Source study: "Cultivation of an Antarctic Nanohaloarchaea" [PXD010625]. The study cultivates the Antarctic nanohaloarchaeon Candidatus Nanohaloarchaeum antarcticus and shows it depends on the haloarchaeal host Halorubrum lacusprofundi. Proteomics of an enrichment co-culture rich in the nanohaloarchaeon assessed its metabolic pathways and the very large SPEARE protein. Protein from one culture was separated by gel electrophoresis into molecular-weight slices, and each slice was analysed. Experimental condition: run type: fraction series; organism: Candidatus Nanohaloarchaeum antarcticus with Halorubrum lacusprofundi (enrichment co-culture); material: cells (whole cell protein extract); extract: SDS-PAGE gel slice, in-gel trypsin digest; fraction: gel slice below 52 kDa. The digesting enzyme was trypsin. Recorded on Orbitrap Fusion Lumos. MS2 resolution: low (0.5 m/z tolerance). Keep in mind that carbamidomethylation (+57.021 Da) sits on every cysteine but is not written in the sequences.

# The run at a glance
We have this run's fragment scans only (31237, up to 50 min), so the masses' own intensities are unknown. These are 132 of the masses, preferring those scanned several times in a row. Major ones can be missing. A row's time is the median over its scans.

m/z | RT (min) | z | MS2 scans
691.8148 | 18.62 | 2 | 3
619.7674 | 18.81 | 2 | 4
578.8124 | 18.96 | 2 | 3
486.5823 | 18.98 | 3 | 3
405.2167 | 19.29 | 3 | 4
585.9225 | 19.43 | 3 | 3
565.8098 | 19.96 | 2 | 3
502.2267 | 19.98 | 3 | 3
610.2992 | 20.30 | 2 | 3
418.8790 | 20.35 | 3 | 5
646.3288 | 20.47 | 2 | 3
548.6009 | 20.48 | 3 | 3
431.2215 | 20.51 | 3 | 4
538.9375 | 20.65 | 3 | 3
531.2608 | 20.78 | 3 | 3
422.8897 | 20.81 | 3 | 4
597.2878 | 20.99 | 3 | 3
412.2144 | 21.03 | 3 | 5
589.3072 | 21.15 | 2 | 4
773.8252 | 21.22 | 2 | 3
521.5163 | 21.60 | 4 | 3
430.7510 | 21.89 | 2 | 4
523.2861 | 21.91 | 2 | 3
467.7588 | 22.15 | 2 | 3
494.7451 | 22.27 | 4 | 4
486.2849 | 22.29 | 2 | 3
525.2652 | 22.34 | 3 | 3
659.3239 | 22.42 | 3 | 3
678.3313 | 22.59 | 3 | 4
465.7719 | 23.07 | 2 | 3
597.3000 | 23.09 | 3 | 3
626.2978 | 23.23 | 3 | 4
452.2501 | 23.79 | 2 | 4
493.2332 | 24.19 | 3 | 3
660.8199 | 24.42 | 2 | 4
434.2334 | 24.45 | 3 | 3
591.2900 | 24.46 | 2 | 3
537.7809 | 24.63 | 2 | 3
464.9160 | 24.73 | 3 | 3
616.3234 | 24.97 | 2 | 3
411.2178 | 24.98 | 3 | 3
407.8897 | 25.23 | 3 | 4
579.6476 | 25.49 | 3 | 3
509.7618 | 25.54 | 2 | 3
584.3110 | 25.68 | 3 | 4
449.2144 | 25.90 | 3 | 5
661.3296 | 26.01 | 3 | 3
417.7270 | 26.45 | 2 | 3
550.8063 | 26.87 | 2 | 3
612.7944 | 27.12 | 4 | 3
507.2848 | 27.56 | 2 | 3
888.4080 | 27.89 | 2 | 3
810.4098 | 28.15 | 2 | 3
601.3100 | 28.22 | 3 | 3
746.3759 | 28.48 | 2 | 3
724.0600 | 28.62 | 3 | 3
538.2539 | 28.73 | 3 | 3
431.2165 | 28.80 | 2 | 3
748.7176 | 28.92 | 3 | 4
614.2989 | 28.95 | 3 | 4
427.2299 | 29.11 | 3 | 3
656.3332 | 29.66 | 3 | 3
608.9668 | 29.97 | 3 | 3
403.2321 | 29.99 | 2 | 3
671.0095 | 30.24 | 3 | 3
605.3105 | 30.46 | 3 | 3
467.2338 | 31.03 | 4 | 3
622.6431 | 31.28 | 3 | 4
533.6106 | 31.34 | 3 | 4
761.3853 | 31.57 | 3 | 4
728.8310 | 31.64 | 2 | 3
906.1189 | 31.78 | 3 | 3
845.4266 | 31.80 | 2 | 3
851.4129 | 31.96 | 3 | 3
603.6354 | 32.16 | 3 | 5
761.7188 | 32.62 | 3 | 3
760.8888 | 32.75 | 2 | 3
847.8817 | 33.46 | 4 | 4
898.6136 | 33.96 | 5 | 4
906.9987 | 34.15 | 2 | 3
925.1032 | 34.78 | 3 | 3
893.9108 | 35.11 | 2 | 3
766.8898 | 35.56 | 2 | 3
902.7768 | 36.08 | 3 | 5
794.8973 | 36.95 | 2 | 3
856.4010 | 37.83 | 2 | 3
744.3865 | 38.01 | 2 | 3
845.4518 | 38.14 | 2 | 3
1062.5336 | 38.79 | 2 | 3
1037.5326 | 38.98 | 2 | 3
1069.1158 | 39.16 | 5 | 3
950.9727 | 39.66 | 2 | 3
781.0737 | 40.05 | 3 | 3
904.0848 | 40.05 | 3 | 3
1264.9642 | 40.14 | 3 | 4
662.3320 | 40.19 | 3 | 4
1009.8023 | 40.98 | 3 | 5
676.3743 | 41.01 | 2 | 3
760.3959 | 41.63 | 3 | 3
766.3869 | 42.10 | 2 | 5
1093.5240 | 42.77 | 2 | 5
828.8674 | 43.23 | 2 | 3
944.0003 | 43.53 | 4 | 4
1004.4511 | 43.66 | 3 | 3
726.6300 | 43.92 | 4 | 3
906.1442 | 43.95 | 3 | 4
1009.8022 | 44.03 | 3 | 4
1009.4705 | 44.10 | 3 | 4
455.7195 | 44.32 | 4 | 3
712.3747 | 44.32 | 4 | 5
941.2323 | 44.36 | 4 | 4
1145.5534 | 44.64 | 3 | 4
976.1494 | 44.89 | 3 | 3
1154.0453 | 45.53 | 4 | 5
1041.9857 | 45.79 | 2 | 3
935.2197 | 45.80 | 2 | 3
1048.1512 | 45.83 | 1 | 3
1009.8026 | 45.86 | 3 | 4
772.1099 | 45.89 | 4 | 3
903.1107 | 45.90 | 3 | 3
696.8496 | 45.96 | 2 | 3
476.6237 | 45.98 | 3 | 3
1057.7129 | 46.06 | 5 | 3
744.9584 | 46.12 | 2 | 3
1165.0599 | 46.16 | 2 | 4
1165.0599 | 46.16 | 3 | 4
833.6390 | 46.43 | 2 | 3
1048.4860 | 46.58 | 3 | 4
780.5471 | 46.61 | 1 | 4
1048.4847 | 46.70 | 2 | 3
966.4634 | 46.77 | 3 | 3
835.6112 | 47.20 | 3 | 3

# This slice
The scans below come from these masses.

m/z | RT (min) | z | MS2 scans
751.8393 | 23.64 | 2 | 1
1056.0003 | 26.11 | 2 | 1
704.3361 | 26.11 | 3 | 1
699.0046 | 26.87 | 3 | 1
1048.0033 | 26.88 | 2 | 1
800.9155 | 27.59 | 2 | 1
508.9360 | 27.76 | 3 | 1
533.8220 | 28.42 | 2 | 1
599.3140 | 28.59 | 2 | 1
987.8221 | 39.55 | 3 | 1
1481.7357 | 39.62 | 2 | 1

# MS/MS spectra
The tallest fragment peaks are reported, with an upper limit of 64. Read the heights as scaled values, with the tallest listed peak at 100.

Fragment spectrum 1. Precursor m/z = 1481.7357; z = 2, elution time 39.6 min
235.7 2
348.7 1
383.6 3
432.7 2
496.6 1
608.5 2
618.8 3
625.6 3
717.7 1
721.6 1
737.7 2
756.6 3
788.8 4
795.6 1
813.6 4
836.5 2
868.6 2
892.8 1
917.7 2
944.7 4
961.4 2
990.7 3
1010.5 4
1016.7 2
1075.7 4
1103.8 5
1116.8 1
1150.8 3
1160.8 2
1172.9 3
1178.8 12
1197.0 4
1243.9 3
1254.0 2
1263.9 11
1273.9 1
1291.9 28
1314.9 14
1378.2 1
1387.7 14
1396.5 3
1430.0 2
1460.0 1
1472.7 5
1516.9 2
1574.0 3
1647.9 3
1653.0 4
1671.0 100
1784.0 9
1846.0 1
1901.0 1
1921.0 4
Labelled peaks: {"y(7)": 717.7, "y(8) +A": 788.8, "y(9) +E": 917.7, "y(10) +V": 1016.7, "y(12) +GV": 1172.9, "y(13) +A": 1243.9, "y(14) +A": 1314.9, "y(17) +GSD": 1574.0, "y(18) +P": 1671.0, "y(19) +I": 1784.0, "y(20) +H": 1921.0, "y(28)++": 1387.7, "b(8)": 813.6, "b(9) +M": 944.7, "b(11) +PH": 1178.8, "b(12) +I": 1291.9, "b(16)": 1647.9, "y(18)-H2O": 1653.0, "b(8)-H2O": 795.6, "b(11)-H2O": 1160.8, "a(11)": 1150.8, "a(12)": 1263.9, "prec-H2O++": 1472.7}
Putative peptide: GMPGIDLEMPHIPGSDAAGVVEAVGEGVTR via the M+1 peak 0.90

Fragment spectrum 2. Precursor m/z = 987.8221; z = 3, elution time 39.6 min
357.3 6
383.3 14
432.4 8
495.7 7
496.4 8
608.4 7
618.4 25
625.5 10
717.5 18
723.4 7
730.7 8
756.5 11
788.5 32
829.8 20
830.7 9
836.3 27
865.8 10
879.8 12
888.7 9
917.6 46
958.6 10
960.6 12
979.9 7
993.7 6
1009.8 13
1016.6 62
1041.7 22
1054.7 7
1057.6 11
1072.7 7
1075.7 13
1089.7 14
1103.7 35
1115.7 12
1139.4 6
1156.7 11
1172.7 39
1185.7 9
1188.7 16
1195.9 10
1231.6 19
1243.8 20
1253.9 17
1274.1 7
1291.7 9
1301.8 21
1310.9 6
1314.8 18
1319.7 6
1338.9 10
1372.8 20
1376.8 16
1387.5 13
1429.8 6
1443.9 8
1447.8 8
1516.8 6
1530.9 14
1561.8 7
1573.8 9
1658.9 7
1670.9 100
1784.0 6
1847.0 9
Labelled peaks: {"y(4)": 432.4, "y(6) +GE": 618.4, "y(7) +V": 717.5, "y(8) +A": 788.5, "y(9) +E": 917.6, "y(10) +V": 1016.6, "y(11) +V": 1115.7, "y(12) +G": 1172.7, "y(13) +A": 1243.8, "y(14) +A": 1314.8, "y(15) +D": 1429.8, "y(16) +S": 1516.8, "y(17) +G": 1573.8, "y(18) +P": 1670.9, "y(19) +I": 1784.0, "y(21)++ +PH": 1009.8, "y(25)++": 1253.9, "y(27)++ +GI": 1338.9, "y(28)++ +P": 1387.5, "b(10)": 1041.7, "b(12) +HI": 1291.7, "b(14)++ +PG": 723.4, "b(19)": 1847.0, "y(3)-H2O": 357.3, "y(29)-H2O++": 1443.9, "y(18)++ or y(25)+++": 836.3}
Putative peptide: GMPGIDLEMPHIPGSDAAGVVEAVGEGVTR 0.99

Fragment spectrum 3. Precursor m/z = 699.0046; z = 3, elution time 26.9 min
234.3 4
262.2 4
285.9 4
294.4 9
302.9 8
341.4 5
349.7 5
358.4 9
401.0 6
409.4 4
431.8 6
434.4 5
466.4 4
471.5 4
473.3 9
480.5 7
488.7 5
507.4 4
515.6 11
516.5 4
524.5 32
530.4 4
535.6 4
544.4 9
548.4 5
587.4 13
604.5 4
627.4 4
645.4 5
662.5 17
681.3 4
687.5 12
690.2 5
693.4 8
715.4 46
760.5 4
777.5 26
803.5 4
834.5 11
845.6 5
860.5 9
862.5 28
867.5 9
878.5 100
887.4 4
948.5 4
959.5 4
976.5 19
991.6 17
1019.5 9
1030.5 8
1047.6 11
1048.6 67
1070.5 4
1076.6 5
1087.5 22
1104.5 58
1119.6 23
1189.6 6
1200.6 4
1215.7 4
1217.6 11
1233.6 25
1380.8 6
Labelled peaks: {"y(2) +SK": 234.3, "y(4) +SL": 434.4, "y(5) +N": 548.4, "y(6) +N": 662.5, "y(7) +D": 777.5, "y(8) +T": 878.5, "y(9) +I": 991.6, "y(10) +G": 1048.6, "y(11) +A": 1119.6, "y(12) +N": 1233.6, "y(13) +F": 1380.8, "b(4)": 473.3, "b(5) +N": 587.4, "b(5)++": 294.4, "b(6) +Q": 715.4, "b(6)++": 358.4, "b(7) +F": 862.5, "b(7)++": 431.8, "b(8) +N": 976.5, "b(9) +A": 1047.6, "b(9)++": 524.5, "b(10) +G": 1104.5, "b(11) +I": 1217.6, "y(5)-H2O": 530.4, "y(6)-NH3": 645.4, "y(7)-NH3": 760.5, "y(12)-H2O": 1215.7, "b(8)-NH3": 959.5, "b(10)-NH3": 1087.5, "b(11)-NH3": 1200.6, "a(6)": 687.5, "a(7)": 834.5, "a(8)": 948.5, "a(9)": 1019.5, "b(9)-NH3 or y(10)-H2O": 1030.5}
Putative peptide: RMANNQFNAGITDNNSLSK 0.99

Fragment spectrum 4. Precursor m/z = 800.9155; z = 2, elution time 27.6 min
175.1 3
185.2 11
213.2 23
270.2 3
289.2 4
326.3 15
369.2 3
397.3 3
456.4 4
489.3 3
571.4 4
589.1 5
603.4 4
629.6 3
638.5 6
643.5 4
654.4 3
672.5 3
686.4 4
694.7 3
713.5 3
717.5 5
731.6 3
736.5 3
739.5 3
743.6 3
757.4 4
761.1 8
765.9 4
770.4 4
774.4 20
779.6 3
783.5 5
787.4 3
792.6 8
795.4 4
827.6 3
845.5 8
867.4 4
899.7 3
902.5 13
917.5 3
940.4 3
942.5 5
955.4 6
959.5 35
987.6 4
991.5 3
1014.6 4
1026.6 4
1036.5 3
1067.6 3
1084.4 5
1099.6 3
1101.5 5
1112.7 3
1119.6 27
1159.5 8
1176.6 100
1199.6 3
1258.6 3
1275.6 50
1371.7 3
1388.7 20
Labelled peaks: {"y(1) +R": 175.1, "y(2) +N": 289.2, "y(4) +TV": 489.3, "y(5) +N": 603.4, "y(6) +N": 717.5, "y(7) +G": 774.4, "y(8) +A": 845.5, "y(9) +G": 902.5, "y(10) +G": 959.5, "y(11) +C": 1119.6, "y(12) +G": 1176.6, "y(13) +V": 1275.6, "y(13)++": 638.5, "y(14) +I": 1388.7, "b(2) +IV": 213.2, "b(3) +I": 326.3, "b(9)": 827.6, "b(12) +GNN": 1112.7, "y(7)-NH3": 757.4, "y(10)-NH3": 942.5, "y(11)-H2O": 1101.5, "y(12)-NH3": 1159.5, "y(13)-NH3": 1258.6, "y(14)-NH3": 1371.7, "a(2)": 185.2, "a(4)": 397.3}
Putative peptide: IVIVGCGGAGNNTVNR 0.99

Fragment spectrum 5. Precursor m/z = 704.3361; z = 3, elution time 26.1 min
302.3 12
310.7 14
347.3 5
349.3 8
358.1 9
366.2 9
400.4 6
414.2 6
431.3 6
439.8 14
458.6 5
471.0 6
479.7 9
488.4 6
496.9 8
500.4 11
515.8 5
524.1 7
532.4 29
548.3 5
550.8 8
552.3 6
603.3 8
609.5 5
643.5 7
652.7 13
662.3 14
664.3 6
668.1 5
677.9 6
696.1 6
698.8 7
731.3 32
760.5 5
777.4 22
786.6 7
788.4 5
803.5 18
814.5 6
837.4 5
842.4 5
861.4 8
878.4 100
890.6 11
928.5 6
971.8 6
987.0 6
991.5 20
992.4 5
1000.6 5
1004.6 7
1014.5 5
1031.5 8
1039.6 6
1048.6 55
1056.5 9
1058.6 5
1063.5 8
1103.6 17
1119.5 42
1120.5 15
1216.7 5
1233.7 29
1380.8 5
Compared with scan 3, this peptide measures about 15.99 Da heavier. Recurring here: that scan's y(5), y(6), y(7), y(9), y(10), y(11) and y(13). Moved by the same mass, divided by the ion's charge: that scan's b(5) to 603.3, b(5)++ to 302.3, b(6) to 731.3, b(6)++ to 366.2, b(8) to 992.4.
Labelled peaks: {"y(3) +LSK": 347.3, "y(5) +NS": 548.3, "y(6) +N": 662.3, "y(7) +D": 777.4, "y(9) +IT": 991.5, "y(10) +G": 1048.6, "y(11) +A": 1119.5, "y(13) +FN": 1380.8, "b(5)": 603.3, "b(5)++": 302.3, "b(6) +Q": 731.3, "b(6)++": 366.2, "b(8) +FN": 992.4, "b(9) +A": 1063.5, "b(9)++": 532.4, "y(10)-NH3": 1031.5, "y(10)-H2O++": 515.8, "b(7)++ or y(8)++": 439.8, "y(8)-NH3 or b(7)-NH3": 861.4, "y(8) or b(7)": 878.4, "y(12) or b(11)": 1233.7}
Putative peptide: RM[+15.9949]ANNQFNAGITDNNSLSK 0.99

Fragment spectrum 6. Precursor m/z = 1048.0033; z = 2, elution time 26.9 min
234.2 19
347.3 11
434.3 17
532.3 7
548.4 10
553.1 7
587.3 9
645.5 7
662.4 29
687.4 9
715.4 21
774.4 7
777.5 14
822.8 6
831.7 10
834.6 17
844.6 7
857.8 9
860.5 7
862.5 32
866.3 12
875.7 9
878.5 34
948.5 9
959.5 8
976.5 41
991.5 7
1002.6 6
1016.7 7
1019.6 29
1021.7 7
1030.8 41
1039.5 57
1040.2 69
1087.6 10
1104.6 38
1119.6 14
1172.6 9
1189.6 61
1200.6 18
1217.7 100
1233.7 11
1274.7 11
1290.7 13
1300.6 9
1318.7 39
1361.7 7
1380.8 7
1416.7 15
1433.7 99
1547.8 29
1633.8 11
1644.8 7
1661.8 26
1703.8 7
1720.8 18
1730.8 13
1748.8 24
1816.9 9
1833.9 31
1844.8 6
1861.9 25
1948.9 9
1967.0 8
The same neutral mass as scan 3, in a different charge state and at about the same time. The peaks in common include scan 3's y(5), y(6), y(7), y(8), y(9), y(11), y(12) and y(13).
Labelled peaks: {"y(2) +SK": 234.2, "y(3) +L": 347.3, "y(4) +S": 434.3, "y(5) +N": 548.4, "y(6) +N": 662.4, "y(7) +D": 777.5, "y(8) +T": 878.5, "y(9) +I": 991.5, "y(11) +AG": 1119.6, "y(12) +N": 1233.7, "y(13) +F": 1380.8, "b(5)": 587.3, "b(6) +Q": 715.4, "b(7) +F": 862.5, "b(8) +N": 976.5, "b(10) +AG": 1104.6, "b(10)++": 553.1, "b(11) +I": 1217.7, "b(12) +T": 1318.7, "b(13) +D": 1433.7, "b(14) +N": 1547.8, "b(14)++": 774.4, "b(15) +N": 1661.8, "b(15)++": 831.7, "b(16) +S": 1748.8, "b(17) +L": 1861.9, "b(18) +S": 1948.9, "y(6)-NH3": 645.5, "y(8)-H2O": 860.5, "b(7)-H2O": 844.6, "b(8)-NH3": 959.5, "b(10)-NH3": 1087.6, "b(11)-NH3": 1200.6, "b(12)-H2O": 1300.6, "b(13)-NH3": 1416.7, "b(15)-NH3": 1644.8, "b(16)-H2O": 1730.8, "b(17)-NH3": 1844.8, "a(6)": 687.4, "a(7)": 834.6, "a(8)": 948.5, "a(9)": 1019.6, "a(11)": 1189.6, "a(12)": 1290.7, "a(15)": 1633.8, "a(16)": 1720.8, "a(17)": 1833.9, "prec-H2O++": 1039.5}
Putative peptide: RMANNQFNAGITDNNSLSK 0.99

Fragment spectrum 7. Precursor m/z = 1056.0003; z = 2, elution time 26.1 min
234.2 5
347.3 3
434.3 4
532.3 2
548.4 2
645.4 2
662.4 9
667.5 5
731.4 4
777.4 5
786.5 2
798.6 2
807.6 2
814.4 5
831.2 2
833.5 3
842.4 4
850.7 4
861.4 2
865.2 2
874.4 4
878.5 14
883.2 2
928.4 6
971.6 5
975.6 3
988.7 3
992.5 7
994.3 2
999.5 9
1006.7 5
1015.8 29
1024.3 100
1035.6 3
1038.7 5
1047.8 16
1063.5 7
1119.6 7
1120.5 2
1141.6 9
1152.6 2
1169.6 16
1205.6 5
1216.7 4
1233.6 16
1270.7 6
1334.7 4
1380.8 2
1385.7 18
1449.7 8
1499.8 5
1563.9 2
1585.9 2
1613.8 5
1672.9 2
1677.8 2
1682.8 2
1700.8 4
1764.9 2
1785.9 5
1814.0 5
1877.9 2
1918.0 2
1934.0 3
The same neutral mass as scan 5, in a different charge state and at about the same time. The peaks in common include that scan's b(6), b(8), b(9), y(5), y(6), y(7), y(11) and y(13).
Labelled peaks: {"y(2) +SK": 234.2, "y(4) +SL": 434.3, "y(5) +N": 548.4, "y(6) +N": 662.4, "y(7) +D": 777.4, "y(11)": 1119.6, "y(13) +FN": 1380.8, "b(6)": 731.4, "b(8) +FN": 992.5, "b(9) +A": 1063.5, "b(10) +G": 1120.5, "b(12) +IT": 1334.7, "b(13) +D": 1449.7, "b(14) +N": 1563.9, "b(15) +N": 1677.8, "b(16) +S": 1764.9, "b(17) +L": 1877.9, "y(6)-NH3": 645.4, "b(8)-NH3": 975.6, "a(9)": 1035.6, "a(11)": 1205.6, "y(8) or b(7)": 878.5, "y(12) or b(11)": 1233.6, "prec-NH3++": 1047.8}
Putative peptide: RM[+15.9949]ANNQFNAGITDNNSLSK 0.99

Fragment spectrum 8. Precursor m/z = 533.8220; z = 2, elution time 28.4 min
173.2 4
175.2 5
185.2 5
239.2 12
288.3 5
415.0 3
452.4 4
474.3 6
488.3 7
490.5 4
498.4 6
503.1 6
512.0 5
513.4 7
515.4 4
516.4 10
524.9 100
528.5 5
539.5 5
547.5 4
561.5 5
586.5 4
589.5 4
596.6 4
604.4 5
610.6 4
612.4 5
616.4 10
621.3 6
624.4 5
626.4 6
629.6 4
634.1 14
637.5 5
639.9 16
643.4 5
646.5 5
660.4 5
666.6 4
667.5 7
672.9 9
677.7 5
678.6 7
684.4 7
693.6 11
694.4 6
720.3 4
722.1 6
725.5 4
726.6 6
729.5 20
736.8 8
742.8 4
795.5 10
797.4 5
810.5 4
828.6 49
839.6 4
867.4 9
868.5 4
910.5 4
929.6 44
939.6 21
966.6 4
Labelled peaks: {"y(1) +R": 175.2, "y(2) +L": 288.3, "y(4) +VT": 488.3, "y(5) +Q": 616.4, "y(6) +L": 729.5, "y(7) +V": 828.6, "y(8) +T": 929.6, "b(2) +HT": 239.2, "b(6)": 678.6, "y(7)-H2O": 810.5, "b(6)-H2O": 660.4, "prec-H2O++": 524.9}
Putative peptide: HTVLQVTLR 0.99

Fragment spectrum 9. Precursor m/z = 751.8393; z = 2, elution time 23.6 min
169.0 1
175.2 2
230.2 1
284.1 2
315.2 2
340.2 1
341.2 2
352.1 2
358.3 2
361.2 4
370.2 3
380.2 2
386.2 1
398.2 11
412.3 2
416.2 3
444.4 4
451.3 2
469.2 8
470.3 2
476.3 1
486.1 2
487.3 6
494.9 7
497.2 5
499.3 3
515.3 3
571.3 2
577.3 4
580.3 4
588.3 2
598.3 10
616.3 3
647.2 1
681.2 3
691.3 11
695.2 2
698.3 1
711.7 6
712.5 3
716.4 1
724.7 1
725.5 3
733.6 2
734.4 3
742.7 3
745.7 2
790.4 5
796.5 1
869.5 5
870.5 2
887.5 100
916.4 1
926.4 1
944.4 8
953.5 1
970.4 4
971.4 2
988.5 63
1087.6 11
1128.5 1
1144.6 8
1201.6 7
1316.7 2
Labelled peaks: {"y(1) +R": 175.2, "y(3) +AD": 361.2, "y(4) +D": 476.3, "y(5) +T": 577.3, "y(6) +N": 691.3, "y(7) +V": 790.4, "y(8) +P": 887.5, "y(8)++": 444.4, "y(9) +T": 988.5, "y(9)++": 494.9, "y(10) +V": 1087.6, "y(11) +G": 1144.6, "y(12) +G": 1201.6, "b(5)": 416.2, "b(6) +V": 515.3, "b(7) +T": 616.3, "b(10) +PVN": 926.4, "y(8)-H2O": 869.5, "y(9)-H2O": 970.4, "b(3)-H2O": 284.1, "b(4)-H2O": 341.2, "b(5)-H2O": 398.2, "b(6)-H2O": 497.2, "b(7)-H2O": 598.3, "a(6)": 487.3, "a(7)": 588.3}
Putative peptide: EGDGGVTPVNTDADR 0.99

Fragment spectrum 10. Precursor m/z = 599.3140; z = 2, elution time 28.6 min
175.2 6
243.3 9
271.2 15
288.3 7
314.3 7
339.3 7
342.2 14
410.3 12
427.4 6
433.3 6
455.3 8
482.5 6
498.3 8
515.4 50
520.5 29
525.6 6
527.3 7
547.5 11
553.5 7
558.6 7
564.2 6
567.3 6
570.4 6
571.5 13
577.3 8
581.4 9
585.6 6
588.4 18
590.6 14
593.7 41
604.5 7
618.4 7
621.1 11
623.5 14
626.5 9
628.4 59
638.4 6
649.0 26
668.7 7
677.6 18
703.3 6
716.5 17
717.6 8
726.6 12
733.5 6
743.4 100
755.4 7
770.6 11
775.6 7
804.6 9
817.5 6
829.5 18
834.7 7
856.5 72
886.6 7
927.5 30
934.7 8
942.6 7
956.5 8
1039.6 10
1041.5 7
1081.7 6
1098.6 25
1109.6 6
Labelled peaks: {"y(1) +R": 175.2, "y(4) +PNE": 515.4, "y(5) +L": 628.4, "y(6) +D": 743.4, "y(7) +L": 856.5, "y(8) +A": 927.5, "y(9) +N": 1041.5, "y(10) +G": 1098.6, "b(3) +VGN": 271.2, "b(4) +A": 342.2, "b(5) +L": 455.3, "b(6) +D": 570.4, "y(4)-NH3": 498.3, "y(10)-NH3": 1081.7, "b(6)-NH3": 553.5, "a(3)": 243.3, "a(4)": 314.3, "a(5)": 427.4, "prec-H2O++": 590.6}
Putative peptide: VGNALDLPNER 0.99

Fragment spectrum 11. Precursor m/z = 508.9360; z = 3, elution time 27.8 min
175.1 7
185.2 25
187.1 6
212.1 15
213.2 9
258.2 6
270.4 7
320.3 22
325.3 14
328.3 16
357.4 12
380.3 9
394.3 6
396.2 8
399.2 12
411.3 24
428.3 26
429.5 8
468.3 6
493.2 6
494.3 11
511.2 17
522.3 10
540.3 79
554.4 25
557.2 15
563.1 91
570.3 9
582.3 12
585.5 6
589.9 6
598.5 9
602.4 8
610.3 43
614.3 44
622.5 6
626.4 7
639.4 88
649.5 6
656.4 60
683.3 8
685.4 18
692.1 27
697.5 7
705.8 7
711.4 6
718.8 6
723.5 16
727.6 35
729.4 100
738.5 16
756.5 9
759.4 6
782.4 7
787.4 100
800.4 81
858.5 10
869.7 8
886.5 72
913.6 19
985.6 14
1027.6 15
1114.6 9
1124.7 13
Labelled peaks: {"y(1) +R": 175.1, "y(3) +HV": 411.3, "y(4) +E": 540.3, "y(5) +V": 639.4, "y(6) +V": 738.5, "y(11)++": 692.1, "y(12)++ +A": 727.6, "b(4)": 428.3, "b(6) +ID": 656.4, "b(7) +M": 787.4, "b(8) +V": 886.5, "b(9) +V": 985.6, "b(10) +E": 1114.6, "b(11)++ +H": 626.4, "y(4)-H2O": 522.3}
Putative peptide: AAERIDMVVEHVR 0.99

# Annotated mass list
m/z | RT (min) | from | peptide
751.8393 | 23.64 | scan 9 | EGDGGVTPVNTDADR
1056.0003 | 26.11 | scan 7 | RM[+15.9949]ANNQFNAGITDNNSLSK
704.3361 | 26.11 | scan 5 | RM[+15.9949]ANNQFNAGITDNNSLSK
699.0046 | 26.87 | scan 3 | RMANNQFNAGITDNNSLSK
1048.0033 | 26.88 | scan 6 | RMANNQFNAGITDNNSLSK
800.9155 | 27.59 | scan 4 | IVIVGCGGAGNNTVNR
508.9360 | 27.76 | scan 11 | AAERIDMVVEHVR
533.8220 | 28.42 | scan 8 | HTVLQVTLR
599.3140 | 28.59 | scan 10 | VGNALDLPNER
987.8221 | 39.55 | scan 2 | GMPGIDLEMPHIPGSDAAGVVEAVGEGVTR
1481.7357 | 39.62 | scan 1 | GMPGIDLEMPHIPGSDAAGVVEAVGEGVTR via the M+1 peak